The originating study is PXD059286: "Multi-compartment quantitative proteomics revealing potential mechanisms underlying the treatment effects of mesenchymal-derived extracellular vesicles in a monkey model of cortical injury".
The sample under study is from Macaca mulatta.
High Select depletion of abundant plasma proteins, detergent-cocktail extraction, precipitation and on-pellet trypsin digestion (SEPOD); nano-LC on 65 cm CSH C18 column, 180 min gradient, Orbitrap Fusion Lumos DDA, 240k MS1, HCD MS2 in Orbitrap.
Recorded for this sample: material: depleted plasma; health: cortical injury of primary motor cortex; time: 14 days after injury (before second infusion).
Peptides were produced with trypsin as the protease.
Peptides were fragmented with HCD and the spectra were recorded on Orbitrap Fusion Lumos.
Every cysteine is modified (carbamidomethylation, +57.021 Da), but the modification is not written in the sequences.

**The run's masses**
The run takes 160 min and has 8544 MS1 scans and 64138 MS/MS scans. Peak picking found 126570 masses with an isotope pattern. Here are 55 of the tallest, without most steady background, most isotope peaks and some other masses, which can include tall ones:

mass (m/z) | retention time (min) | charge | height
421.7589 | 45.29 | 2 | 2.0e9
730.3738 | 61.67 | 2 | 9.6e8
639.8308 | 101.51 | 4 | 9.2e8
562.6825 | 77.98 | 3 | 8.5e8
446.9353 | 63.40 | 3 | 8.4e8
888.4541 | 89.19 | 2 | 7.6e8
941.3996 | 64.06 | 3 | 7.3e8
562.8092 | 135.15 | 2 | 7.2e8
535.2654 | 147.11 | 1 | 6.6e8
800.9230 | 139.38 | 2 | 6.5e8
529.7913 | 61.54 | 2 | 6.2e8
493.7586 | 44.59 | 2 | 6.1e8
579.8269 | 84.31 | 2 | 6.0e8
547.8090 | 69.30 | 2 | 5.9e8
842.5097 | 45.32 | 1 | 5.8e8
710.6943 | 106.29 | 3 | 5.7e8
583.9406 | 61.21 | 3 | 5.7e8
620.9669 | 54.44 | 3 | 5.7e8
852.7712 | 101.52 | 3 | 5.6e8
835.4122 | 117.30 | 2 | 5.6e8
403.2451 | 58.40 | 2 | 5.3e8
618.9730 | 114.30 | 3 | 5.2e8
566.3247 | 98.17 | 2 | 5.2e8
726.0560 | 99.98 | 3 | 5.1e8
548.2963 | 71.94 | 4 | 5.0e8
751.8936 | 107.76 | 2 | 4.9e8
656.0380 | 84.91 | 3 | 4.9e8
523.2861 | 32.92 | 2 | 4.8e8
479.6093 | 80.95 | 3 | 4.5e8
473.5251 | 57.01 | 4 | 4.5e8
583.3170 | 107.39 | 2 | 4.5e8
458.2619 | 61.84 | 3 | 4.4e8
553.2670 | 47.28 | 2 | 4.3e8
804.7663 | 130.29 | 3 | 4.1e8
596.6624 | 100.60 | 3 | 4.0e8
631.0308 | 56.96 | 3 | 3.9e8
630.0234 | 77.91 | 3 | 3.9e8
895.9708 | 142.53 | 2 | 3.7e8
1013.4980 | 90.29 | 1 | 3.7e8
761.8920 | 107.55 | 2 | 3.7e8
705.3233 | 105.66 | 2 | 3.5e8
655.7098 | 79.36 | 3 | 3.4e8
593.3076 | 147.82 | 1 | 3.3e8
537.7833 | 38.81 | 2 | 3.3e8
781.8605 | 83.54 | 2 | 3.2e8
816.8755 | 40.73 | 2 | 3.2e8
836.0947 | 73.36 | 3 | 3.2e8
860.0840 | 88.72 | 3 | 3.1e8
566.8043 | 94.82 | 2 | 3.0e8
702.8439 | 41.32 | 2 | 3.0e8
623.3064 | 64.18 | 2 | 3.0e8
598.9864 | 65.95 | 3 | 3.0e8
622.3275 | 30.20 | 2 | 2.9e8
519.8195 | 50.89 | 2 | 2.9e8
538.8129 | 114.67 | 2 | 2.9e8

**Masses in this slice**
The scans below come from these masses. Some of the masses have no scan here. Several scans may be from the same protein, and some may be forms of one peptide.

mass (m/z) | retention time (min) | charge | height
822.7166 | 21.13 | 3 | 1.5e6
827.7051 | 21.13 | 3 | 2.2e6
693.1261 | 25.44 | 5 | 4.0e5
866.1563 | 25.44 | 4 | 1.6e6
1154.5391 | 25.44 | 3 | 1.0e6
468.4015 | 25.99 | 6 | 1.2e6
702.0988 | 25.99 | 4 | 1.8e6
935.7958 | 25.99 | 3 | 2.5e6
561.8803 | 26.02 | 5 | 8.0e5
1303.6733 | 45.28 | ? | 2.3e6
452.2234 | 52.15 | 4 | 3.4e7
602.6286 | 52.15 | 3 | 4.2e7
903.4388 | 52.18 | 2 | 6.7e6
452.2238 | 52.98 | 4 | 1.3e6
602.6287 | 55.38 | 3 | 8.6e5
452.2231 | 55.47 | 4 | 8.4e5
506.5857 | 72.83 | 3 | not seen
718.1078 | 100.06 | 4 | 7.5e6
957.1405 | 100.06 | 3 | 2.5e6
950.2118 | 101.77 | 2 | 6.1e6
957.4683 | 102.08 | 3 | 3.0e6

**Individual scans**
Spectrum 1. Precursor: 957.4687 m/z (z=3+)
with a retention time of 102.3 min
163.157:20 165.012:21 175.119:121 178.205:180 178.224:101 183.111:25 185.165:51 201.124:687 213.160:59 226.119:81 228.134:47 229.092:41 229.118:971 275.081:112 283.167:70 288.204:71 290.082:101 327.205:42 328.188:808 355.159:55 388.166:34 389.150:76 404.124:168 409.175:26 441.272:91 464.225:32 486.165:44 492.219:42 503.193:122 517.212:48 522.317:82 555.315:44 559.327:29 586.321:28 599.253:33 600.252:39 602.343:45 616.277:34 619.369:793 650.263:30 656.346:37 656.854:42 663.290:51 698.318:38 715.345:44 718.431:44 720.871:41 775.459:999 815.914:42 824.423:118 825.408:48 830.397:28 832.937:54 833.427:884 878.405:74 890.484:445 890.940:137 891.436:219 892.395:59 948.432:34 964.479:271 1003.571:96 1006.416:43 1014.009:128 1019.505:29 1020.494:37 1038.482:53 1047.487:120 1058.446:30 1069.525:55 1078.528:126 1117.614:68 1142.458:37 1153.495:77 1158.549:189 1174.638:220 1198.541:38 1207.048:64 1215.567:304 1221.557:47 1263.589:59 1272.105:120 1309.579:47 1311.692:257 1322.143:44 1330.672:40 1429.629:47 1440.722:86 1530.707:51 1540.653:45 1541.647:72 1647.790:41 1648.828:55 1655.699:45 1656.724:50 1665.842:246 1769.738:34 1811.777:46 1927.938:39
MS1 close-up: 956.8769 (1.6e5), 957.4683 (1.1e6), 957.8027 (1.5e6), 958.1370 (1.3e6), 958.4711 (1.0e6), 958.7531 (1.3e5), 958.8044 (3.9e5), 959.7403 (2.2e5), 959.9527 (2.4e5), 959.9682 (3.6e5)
Putative peptide: DLVINCEVFDPQEHGNIN(deam)GVPPHLR
How sure: 0.99
Source protein: Histidine-rich glycoprotein (EGK_11809, G7MJ28)
Matched peaks:
ion	m/z
y1	175.119
int LV-CO	185.165
a2	201.124
int LV	213.160
int PQ	226.119
int IN	228.134
b2	229.118
int NC	275.081
y2	288.204
int CE	290.082
int VIN	327.205
b3	328.188
int PQE	355.159
int INC	388.166
int CEV	389.150
int NCE	404.124
b4	441.272
int PQEH	492.219
int NCEV	503.193
y4	522.317
b5	555.315
y5-NH3	602.343
y5	619.369
y12++	656.346
b6-NH3	698.318
b6	715.345
y6	718.431
y13++	720.871
y7	775.459
y15-H2O++	824.423
y15++	833.427
y8	890.484
y16++	890.940
y16++ isotope	891.436
y17++	964.479
y9	1003.571
y18++	1014.009
y19-H2O++	1069.525
y19++	1078.528
y10	1117.614
y20++	1158.549
y11	1174.638
y21-NH3++	1207.048
y21++	1215.567
y22-NH3++	1263.589
y22++	1272.105
y12	1311.692
y13	1440.722
y15-NH3	1648.828
y15	1665.842
y17	1927.938

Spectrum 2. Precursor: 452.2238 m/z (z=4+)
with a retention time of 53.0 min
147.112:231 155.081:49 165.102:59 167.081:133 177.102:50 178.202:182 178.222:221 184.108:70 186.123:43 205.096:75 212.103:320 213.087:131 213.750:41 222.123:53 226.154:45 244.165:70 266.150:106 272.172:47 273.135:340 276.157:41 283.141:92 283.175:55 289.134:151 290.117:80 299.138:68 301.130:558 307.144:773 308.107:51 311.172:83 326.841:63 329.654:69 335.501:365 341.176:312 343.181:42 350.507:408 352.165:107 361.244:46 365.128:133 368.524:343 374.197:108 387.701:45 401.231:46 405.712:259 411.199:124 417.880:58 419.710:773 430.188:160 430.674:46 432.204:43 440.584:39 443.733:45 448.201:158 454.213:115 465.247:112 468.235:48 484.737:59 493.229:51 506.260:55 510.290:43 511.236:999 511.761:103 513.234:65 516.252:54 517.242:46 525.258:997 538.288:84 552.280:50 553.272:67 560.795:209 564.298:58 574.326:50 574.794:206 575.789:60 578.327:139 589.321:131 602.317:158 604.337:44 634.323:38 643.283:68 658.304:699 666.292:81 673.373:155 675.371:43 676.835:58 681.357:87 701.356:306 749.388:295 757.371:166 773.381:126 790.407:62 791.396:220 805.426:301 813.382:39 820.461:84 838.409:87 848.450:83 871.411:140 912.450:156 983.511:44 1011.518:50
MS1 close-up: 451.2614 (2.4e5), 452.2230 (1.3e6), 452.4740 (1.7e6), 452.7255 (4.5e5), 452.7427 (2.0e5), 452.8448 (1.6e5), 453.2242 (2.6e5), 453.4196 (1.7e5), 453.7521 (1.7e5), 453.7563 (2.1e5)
Putative peptide: HYFPRHPNVFGFCK
How sure: 0.99
Source protein: Histidine-rich glycoprotein (EGK_11809, G7MJ28)
Matched peaks:
ion	m/z
y1	147.112
int FG-CO	177.102
int PN-CO	184.108
int FG	205.096
int PN	212.103
a2	273.135
y2-H2O	289.134
y2-NH3	290.117
b2	301.130
y2	307.144
int FC	308.107
int PNV	311.172
y5++	329.654
b8+++	350.507
int FGF	352.165
int GFC	365.128
int FPR	401.231
b6-NH3++	411.199
b6++	419.710
b3-H2O	430.188
b3	448.201
y3	454.213
b7++	468.235
y8++	484.737
y4	511.236
b8-H2O++	516.252
b8++	525.258
int FPRH	538.288
y9++	553.272
b9++	574.794
int PRHPN	602.317
y5	658.304
b11++	676.835
b5	701.356
y6	757.371
b6	838.409
y7	871.411

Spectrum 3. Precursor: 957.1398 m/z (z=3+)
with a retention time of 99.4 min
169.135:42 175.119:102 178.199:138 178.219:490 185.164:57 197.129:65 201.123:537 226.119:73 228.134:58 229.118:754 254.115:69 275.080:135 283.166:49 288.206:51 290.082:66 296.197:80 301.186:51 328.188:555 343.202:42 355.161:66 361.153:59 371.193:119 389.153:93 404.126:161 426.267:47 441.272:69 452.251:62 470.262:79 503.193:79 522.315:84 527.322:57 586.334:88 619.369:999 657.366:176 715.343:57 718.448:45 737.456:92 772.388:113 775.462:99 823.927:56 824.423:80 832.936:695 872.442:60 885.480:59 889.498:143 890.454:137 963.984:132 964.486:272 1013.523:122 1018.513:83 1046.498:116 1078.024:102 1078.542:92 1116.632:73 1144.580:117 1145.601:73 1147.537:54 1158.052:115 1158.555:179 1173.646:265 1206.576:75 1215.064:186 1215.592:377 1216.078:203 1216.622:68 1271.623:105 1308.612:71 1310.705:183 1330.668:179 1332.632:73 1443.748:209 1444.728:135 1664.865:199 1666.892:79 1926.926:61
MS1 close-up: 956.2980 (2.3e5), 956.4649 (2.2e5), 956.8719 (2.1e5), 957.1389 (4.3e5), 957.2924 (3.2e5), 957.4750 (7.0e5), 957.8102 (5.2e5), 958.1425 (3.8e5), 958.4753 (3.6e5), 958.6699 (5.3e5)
Compared with scan 1, this peptide measures about 0.99 Da lighter. Shared peaks include that scan's b4, b6, y1, y2, y4, y5, y6 and y7. Shifted by that mass: scan 1's y8 to 889.498, y10 to 1116.632, y11 to 1173.646, y12 to 1310.705, y15 to 1664.865.
Putative peptide: DLVINCEVFDPQEHGNINGVPPHLR
How sure: 0.99
Source protein: Histidine-rich glycoprotein (EGK_11809, G7MJ28)
Matched peaks:
ion	m/z
int VP-CO	169.135
y1	175.119
int VP	197.129
a2	201.123
int PQ	226.119
int IN	228.134
b2	229.118
int NC	275.080
y2	288.206
int CE	290.082
b3	328.188
int PQE	355.161
int NCE	404.126
b4	441.272
int NCEV	503.193
y4	522.315
y5	619.369
b6	715.343
y6	718.448
y7	775.462
y15-H2O++	823.927
y15-NH3++	824.423
y15++	832.936
y8	889.498
y16++	890.454
y17++	963.984
y17++ isotope	964.486
y18++	1013.523
y19++	1078.024
y10	1116.632
y20++	1158.052
y20++ isotope	1158.555
y11	1173.646
y21-NH3++	1206.576
y21++	1215.064
y22++	1271.623
y12	1310.705
y15	1664.865
y17	1926.926

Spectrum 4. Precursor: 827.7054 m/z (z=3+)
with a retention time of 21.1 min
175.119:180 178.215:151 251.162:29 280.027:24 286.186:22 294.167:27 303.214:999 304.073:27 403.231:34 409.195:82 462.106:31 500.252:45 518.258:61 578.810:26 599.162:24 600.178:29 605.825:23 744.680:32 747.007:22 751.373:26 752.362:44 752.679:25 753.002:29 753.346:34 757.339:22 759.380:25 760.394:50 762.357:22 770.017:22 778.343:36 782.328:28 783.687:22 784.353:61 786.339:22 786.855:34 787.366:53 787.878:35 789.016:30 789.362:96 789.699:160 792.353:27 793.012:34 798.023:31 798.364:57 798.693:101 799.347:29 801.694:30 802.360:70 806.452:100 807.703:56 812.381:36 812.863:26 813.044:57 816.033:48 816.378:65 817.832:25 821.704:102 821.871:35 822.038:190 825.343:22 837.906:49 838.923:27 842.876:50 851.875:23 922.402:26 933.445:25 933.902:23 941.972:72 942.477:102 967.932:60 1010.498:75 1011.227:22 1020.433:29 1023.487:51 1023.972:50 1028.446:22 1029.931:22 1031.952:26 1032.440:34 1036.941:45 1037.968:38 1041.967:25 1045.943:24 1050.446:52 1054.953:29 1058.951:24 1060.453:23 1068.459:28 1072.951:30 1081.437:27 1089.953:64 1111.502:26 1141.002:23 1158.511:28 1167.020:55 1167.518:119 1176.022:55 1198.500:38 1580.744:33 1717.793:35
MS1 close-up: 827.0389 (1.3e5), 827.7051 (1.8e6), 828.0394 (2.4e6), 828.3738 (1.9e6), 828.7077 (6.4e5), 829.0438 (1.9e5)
Putative peptide: DHRHPHEPHEHGRPPPPDKR, carrying an iron(III) ion in place of three protons (+52.911 Da) at an undetermined site
How sure: 0.40
Alternative assignments: anything else (0.60)
Source protein: Histidine-rich glycoprotein (EGK_11809, G7MJ28), if the peptide is right
Matched peaks:
ion	m/z
y1	175.119
y2-NH3	286.186
y2	303.214
b3	462.106
y10++	578.810
b4	599.162
y13++	760.394
y7	806.452
parent-H2O+++	821.704
parent-NH3+++	822.038
y16-NH3++	933.445
y16++	941.972
y16++ isotope	942.477
y17++	1010.498
b17++	1032.440
b18-NH3++	1081.437
b18++	1089.953

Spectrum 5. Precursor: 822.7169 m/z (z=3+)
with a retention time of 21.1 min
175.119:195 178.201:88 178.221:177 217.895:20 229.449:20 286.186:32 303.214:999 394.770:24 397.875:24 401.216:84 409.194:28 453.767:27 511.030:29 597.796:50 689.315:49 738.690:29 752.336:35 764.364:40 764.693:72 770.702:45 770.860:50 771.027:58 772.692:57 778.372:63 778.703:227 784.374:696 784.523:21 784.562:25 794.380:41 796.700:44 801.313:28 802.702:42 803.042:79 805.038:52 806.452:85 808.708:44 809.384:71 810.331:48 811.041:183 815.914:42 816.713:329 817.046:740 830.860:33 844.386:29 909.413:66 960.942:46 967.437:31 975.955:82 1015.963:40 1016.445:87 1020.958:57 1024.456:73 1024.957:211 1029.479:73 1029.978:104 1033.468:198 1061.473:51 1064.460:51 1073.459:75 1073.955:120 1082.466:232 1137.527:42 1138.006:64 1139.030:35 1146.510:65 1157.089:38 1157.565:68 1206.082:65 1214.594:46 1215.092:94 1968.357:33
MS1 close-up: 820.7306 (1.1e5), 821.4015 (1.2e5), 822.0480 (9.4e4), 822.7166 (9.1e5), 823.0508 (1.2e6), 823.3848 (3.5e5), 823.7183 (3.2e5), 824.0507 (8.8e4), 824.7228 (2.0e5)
Putative peptide: DHRHPHEPHEHGRPPPPDKR with a calcium ion in place of two protons (+37.947 Da); the site is not settled
How sure: 0.40
Alternative assignments: anything else (0.60)
Source protein: Histidine-rich glycoprotein (EGK_11809, G7MJ28), if the peptide is right
Matched peaks:
ion	m/z
y1	175.119
y2-NH3	286.186
y2	303.214
y3-NH3	401.216
b3	409.194
y18+++	738.690
y13-NH3++	770.860
y19+++	784.374
y7	806.452
parent-H2O+++	816.713
parent-NH3+++	817.046
b7	909.413
y16++	960.942
b17-NH3++	1016.445
y17-NH3++	1020.958
b17++	1024.957
y17++	1029.479
y17++ isotope	1029.978
b18-H2O++	1073.459
b18-NH3++	1073.955
b18++	1082.466
b19-NH3++	1138.006
b19++	1146.510

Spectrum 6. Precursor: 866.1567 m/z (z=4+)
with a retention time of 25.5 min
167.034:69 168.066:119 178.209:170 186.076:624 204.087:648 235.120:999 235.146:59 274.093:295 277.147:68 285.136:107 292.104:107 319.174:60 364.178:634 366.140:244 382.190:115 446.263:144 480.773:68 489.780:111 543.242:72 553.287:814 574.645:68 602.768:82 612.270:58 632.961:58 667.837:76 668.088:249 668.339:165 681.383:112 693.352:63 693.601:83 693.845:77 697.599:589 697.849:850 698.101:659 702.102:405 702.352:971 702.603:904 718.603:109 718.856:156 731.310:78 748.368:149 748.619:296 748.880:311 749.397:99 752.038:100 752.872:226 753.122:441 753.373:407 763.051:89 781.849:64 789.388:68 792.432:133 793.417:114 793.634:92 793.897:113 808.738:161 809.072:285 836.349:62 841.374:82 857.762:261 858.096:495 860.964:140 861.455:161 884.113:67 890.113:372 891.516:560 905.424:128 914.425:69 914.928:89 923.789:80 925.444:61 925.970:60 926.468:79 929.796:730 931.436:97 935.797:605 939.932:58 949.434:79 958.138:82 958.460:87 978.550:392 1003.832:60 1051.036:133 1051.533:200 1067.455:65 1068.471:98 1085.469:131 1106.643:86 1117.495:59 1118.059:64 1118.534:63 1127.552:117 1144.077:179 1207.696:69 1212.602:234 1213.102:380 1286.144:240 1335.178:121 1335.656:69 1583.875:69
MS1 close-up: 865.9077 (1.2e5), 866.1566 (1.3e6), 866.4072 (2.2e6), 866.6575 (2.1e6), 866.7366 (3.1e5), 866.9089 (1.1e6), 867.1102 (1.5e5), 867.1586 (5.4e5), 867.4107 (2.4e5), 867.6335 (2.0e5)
Putative peptide: HPFHWGGHEHSSTTTKSPLKPHGSR + O-linked sugar of composition HexNAc1Hex1NeuAc1 (+656.228 Da) (site open)
How sure: 0.90
Source protein: Histidine-rich glycoprotein (EGK_11809, G7MJ28)
Matched peaks:
ion	m/z
HexNAc-2H2O oxonium	168.066
HexNAc-H2O oxonium	186.076
HexNAc oxonium	204.087
b2	235.120
NeuAc-H2O oxonium	274.093
y5++	277.147
int FH	285.136
NeuAc oxonium	292.104
y3	319.174
b3-H2O	364.178
HexHexNAc oxonium	366.140
b3	382.190
y8++	446.263
y9-H2O++	480.773
y9++	489.780
b9++	543.242
y5	553.287
b10-H2O++	602.768
y24++++	667.837
y6	681.383
Y0++++	702.102
Y0++++ isotope	702.352
Y0++++ 2nd isotope	702.603
Y1++++	752.872
Y1++++ isotope	753.122
Y1++++ 2nd isotope	753.373
y21+++	763.051
y15++	792.432
y22+++	808.738
y22+++ isotope	809.072
b15-H2O++	841.374
y23+++	857.762
y23+++ isotope	858.096
y16++	860.964
y24+++	890.113
y8	891.516
b16-H2O++	905.424
b16++	914.425
b16++ isotope	914.928
Y0+++	935.797
b17-NH3++	949.434
y9	978.550
y20++	1051.036
y20++ isotope	1051.533
b9-H2O	1067.455
b9	1085.469
y10	1106.643
b20-H2O++	1118.059
b20-NH3++	1118.534
y21++	1144.077
y11	1207.696
y22++	1212.602
y22++ isotope	1213.102
y23++	1286.144
y15	1583.875

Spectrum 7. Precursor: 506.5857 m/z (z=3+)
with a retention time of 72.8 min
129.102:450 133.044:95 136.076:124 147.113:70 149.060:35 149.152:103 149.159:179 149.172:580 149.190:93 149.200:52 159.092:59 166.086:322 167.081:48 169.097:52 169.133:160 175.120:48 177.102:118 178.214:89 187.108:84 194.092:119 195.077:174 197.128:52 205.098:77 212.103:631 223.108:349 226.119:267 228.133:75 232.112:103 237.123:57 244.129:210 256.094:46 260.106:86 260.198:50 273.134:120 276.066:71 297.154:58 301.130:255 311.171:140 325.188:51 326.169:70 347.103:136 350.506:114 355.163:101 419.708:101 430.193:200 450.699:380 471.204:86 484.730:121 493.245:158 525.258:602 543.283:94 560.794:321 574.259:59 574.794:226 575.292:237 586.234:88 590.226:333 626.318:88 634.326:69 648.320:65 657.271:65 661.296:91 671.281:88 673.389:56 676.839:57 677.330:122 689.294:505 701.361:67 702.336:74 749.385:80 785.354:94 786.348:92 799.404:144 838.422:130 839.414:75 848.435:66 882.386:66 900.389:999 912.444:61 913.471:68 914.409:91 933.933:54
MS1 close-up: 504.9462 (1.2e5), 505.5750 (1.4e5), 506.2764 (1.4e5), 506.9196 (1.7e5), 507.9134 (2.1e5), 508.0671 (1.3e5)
Compared with scan 2, this peptide measures about 288.13 Da lighter. The peaks in common include scan 2's b2, b5, b6, b6++, b8++, b9++ and b11++. Shifted by that mass: scan 2's y3 to 166.086 (y1 here), y4 to 223.108 (y2 here).
Putative peptide: HYFPRHPNVFGF
How sure: 0.99
Source protein: Histidine-rich glycoprotein (EGK_11809, G7MJ28)
Matched peaks:
ion	m/z
imm. Y	136.076
y1	166.086
y2-H2O	205.098
y2	223.108
b4++	273.134
b2	301.130
int PNV	311.171
b6++	419.708
b3-H2O	430.193
b8++	525.258
b9++	574.794
b9++ isotope	575.292
b10++	648.320
b11++	676.839
b5	701.361
b6	838.422

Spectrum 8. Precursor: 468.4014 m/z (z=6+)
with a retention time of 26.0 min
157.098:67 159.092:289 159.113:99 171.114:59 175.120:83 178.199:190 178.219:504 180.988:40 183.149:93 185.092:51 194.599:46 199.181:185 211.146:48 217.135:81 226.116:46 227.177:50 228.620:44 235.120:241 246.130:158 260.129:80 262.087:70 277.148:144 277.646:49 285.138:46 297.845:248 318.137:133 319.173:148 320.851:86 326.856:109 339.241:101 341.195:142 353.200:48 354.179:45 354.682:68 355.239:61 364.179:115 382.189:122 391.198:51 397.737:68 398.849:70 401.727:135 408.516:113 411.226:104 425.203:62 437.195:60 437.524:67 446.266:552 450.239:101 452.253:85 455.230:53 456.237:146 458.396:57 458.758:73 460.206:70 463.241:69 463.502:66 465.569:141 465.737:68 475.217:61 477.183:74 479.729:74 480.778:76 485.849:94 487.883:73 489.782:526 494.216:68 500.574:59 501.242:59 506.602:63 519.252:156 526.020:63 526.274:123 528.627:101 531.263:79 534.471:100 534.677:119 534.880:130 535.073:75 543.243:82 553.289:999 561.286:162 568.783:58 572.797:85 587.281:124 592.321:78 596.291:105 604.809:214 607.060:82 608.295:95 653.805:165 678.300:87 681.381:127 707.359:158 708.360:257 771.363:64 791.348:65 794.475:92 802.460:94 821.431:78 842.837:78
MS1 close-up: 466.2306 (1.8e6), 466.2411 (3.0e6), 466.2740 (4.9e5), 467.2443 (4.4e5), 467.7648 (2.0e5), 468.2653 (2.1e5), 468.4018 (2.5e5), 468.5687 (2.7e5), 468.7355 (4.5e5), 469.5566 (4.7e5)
Putative peptide: HPFHWGGHEHSSTTTKSPLKPHGSR
How sure: 0.99
Source protein: Histidine-rich glycoprotein (EGK_11809, G7MJ28)
Matched peaks:
ion	m/z
int SP-CO	157.098
imm. W	159.092
y1	175.120
int PL-CO	183.149
int SP	185.092
int PL	211.146
y4++	228.620
b2	235.120
b4++	260.129
y5++	277.148
int FH	285.138
y8+++	297.845
y3	319.173
y9+++	326.856
int PLK	339.241
y6++	341.195
b3-H2O	364.179
b3	382.189
y7++	397.737
b11+++	437.195
y8++	446.266
y4	456.237
parent-NH3^6	465.569
parent-NH3^6 isotope	465.737
y9-H2O++	480.778
y9++	489.782
b4-H2O	501.242
b4	519.252
y15+++	528.627
b9++	543.243
y5	553.289
y6	681.381
y7	794.475

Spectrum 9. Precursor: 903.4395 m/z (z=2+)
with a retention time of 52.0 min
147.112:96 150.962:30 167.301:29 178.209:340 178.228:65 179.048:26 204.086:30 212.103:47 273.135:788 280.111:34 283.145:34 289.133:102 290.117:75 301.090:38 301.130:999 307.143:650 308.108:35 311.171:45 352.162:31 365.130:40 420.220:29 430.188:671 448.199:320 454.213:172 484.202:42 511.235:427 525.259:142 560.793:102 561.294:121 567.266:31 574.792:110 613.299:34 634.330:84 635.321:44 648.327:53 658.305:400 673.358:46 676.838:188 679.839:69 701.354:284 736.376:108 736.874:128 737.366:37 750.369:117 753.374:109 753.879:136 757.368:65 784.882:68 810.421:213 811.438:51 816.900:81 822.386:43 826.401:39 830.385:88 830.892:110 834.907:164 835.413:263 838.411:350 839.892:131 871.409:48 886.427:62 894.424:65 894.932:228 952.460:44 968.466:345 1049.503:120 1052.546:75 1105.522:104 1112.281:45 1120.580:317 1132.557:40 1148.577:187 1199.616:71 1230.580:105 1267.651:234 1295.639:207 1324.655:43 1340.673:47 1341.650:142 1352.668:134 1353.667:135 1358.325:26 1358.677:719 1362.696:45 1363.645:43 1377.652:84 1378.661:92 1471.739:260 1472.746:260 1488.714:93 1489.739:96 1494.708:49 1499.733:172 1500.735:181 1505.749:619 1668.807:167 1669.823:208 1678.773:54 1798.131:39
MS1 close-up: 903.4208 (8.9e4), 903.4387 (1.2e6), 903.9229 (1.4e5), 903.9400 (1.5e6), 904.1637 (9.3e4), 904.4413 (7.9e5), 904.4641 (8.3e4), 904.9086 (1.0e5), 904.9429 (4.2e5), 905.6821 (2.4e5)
Same neutral mass as scan 2, in a different charge state. The peaks in common include scan 2's b11++, y1, y2, y3, y4, y5, y6 and y7.
Putative peptide: HYFPRHPNVFGFCK
How sure: 0.99
Source protein: Histidine-rich glycoprotein (EGK_11809, G7MJ28)
Matched peaks:
ion	m/z
y1	147.112
int PN	212.103
a2	273.135
int FC-CO	280.111
y2-H2O	289.133
y2-NH3	290.117
b2	301.130
y2	307.143
int FC	308.108
int PNV	311.171
int GFC	365.130
b3-H2O	430.188
b3	448.199
y3	454.213
y4	511.235
b8++	525.259
b9++	574.792
b10++	648.327
y5	658.305
a5	673.358
b11++	676.838
y11++	679.839
b5	701.354
b12++	750.369
y12++	753.374
y12++ isotope	753.879
y6	757.368
a6	810.421
y13-NH3++	826.401
b13++	830.385
b13++ isotope	830.892
y13++	834.907
y13++ isotope	835.413
b6	838.411
y7	871.409
parent-H2O++	894.424
parent-NH3++	894.932
y8	968.466
b8	1049.503
y9	1105.522
a9	1120.580
b9	1148.577
a10	1267.651
b10	1295.639
y11-NH3	1341.650
b11	1352.668
b11 isotope	1353.667
y11	1358.677
a12	1471.739
a12 isotope	1472.746
y12-NH3	1488.714
b12	1499.733
b12 isotope	1500.735
y12	1505.749
y13	1668.807
y13 isotope	1669.823

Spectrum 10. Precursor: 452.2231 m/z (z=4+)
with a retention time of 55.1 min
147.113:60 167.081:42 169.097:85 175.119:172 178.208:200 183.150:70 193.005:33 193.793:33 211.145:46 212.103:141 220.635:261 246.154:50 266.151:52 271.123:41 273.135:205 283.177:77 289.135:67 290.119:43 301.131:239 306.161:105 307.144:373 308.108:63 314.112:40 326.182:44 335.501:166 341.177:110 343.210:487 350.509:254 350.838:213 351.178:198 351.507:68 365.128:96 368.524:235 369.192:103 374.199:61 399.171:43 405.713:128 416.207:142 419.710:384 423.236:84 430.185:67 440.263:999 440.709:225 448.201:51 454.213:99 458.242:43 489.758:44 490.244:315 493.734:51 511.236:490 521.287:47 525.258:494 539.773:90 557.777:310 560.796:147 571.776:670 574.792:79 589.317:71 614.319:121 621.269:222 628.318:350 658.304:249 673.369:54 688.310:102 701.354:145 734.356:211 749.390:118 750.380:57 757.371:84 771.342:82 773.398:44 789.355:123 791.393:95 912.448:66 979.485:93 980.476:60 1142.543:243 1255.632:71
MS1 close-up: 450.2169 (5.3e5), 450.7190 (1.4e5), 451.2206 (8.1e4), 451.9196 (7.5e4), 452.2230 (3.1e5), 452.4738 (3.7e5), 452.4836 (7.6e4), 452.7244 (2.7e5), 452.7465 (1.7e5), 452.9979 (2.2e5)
Same neutral mass as scan 9, at another charge, but 3 min later. The peaks in common include that scan's b9++, b12++, y1, y2, y3, y4, y5 and y6.
Putative peptide: HYFPRHPNVFGFCK
How sure: 0.99
Source protein: Histidine-rich glycoprotein (EGK_11809, G7MJ28)
Matched peaks:
ion	m/z
y1	147.113
a2	273.135
y2-H2O	289.135
y2-NH3	290.119
b2	301.131
y2	307.144
b8+++	350.509
b5++	351.178
int GFC	365.128
b6++	419.710
b3-H2O	430.185
b3	448.201
y3	454.213
int PNVF	458.242
y4	511.236
b8++	525.258
b9++	574.792
y5	658.304
b5	701.354
b12++	750.380
y6	757.371
Another precursor seems to contribute: GVAM(ox)HRPDVYLLPPAR [z=4] - y1 175.119, y3 343.210, y4 440.263, b9 979.485, b10 1142.543, b11 1255.632

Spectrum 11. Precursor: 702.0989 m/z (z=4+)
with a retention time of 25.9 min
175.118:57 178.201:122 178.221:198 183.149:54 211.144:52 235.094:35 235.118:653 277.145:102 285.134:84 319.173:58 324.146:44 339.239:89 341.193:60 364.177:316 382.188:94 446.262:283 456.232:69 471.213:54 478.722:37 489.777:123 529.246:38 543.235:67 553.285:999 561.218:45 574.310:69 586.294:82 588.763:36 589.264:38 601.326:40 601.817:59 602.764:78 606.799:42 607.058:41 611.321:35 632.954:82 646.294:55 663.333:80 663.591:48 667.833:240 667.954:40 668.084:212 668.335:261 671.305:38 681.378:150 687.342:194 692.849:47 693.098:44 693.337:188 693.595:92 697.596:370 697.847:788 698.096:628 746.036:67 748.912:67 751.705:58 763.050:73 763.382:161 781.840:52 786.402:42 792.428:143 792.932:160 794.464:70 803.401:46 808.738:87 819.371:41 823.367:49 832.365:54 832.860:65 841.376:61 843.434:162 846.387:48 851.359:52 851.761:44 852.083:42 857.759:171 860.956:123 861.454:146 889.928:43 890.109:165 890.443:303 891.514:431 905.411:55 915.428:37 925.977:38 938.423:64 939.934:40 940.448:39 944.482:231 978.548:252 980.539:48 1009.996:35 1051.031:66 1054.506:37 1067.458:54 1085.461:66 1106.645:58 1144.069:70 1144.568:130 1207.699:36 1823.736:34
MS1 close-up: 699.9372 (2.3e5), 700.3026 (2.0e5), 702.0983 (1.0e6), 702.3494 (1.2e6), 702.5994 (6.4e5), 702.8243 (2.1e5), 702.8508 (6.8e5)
The same neutral mass as scan 8, at another charge and at about the same time. Recurring here: that scan's y4, y5, y5++, y6, y6++, y7, y8++ and y9++.
Putative peptide: HPFHWGGHEHSSTTTKSPLKPHGSR
How sure: 0.99
Source protein: Histidine-rich glycoprotein (EGK_11809, G7MJ28)
Matched peaks:
ion	m/z
y1	175.118
int PL-CO	183.149
int PL	211.144
b2	235.118
y5++	277.145
int FH	285.134
y3	319.173
int HW	324.146
int PLK	339.239
y6++	341.193
b3-H2O	364.177
b3	382.188
y8++	446.262
y4	456.232
int FHW	471.213
b8++	478.722
y9++	489.777
b9++	543.235
y5	553.285
y16+++	574.310
b10-H2O++	602.764
y22++++	606.799
y24++++	667.833
y24++++ isotope	668.084
y24++++ 2nd isotope	668.335
b18+++	671.305
y6	681.378
parent-H2O++++	697.596
parent-NH3++++	697.847
parent-NH3++++ isotope	698.096
y14++	748.912
b20+++	751.705
y21+++	763.050
y21+++ isotope	763.382
y15++	792.428
y15++ isotope	792.932
y7	794.464
y22+++	808.738
b7	819.371
b15-H2O++	841.376
y23+++	857.759
y16++	860.956
y16++ isotope	861.454
y24+++	890.109
y24+++ isotope	890.443
y8	891.514
b16-H2O++	905.411
b8-H2O	938.423
y9	978.548
y20++	1051.031
b9-H2O	1067.458
b9	1085.461
y10	1106.645
y21++	1144.069
y21++ isotope	1144.568
y11	1207.699

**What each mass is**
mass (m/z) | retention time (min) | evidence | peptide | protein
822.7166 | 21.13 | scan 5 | DHRHPHEPHEHGRPPPPDKR + a calcium ion in place of two protons (+37.947 Da) (site open) (only a guess) | Histidine-rich glycoprotein (G7MJ28), if the peptide is right
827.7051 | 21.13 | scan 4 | DHRHPHEPHEHGRPPPPDKR + an iron(III) ion in place of three protons (+52.911 Da) (site open) (only a guess) | Histidine-rich glycoprotein (G7MJ28), if the peptide is right
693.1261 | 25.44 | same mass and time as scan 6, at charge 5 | HPFHWGGHEHSSTTTKSPLKPHGSR and O-linked sugar of composition HexNAc1Hex1NeuAc1 (+656.228 Da), position not fixed by the fragments | Histidine-rich glycoprotein (G7MJ28)
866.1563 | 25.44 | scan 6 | HPFHWGGHEHSSTTTKSPLKPHGSR with O-linked sugar of composition HexNAc1Hex1NeuAc1 (+656.228 Da) (unlocalised) | Histidine-rich glycoprotein (G7MJ28)
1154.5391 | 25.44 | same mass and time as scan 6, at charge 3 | HPFHWGGHEHSSTTTKSPLKPHGSR and O-linked sugar of composition HexNAc1Hex1NeuAc1 (+656.228 Da), position not fixed by the fragments | Histidine-rich glycoprotein (G7MJ28)
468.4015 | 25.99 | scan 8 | HPFHWGGHEHSSTTTKSPLKPHGSR | Histidine-rich glycoprotein (G7MJ28)
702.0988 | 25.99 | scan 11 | HPFHWGGHEHSSTTTKSPLKPHGSR | Histidine-rich glycoprotein (G7MJ28)
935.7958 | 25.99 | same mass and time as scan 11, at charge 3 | HPFHWGGHEHSSTTTKSPLKPHGSR | Histidine-rich glycoprotein (G7MJ28)
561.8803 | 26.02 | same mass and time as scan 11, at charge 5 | HPFHWGGHEHSSTTTKSPLKPHGSR | Histidine-rich glycoprotein (G7MJ28)
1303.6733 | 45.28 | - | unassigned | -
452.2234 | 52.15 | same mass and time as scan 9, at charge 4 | HYFPRHPNVFGFCK | Histidine-rich glycoprotein (G7MJ28)
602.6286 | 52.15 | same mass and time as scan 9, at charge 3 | HYFPRHPNVFGFCK | Histidine-rich glycoprotein (G7MJ28)
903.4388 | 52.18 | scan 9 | HYFPRHPNVFGFCK | Histidine-rich glycoprotein (G7MJ28)
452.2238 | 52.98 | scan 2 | HYFPRHPNVFGFCK | Histidine-rich glycoprotein (G7MJ28)
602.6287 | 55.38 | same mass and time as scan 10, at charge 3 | HYFPRHPNVFGFCK | Histidine-rich glycoprotein (G7MJ28)
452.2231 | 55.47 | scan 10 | HYFPRHPNVFGFCK | Histidine-rich glycoprotein (G7MJ28)
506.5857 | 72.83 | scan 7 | HYFPRHPNVFGF | Histidine-rich glycoprotein (G7MJ28)
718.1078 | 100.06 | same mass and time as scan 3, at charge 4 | DLVINCEVFDPQEHGNINGVPPHLR | Histidine-rich glycoprotein (G7MJ28)
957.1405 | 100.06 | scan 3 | DLVINCEVFDPQEHGNINGVPPHLR | Histidine-rich glycoprotein (G7MJ28)
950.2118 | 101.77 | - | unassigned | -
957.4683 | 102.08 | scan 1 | DLVINCEVFDPQEHGNIN(deam)GVPPHLR | Histidine-rich glycoprotein (G7MJ28)

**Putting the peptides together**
- Scans 1, 2, 3, 6, 7, 8, 9, 10 and 11: 4 peptides of Histidine-rich glycoprotein (EGK_11809, G7MJ28). These scans cover residues 206-219 and 236-285 of its 520 residues. Scans 4 and 5 may belong here too.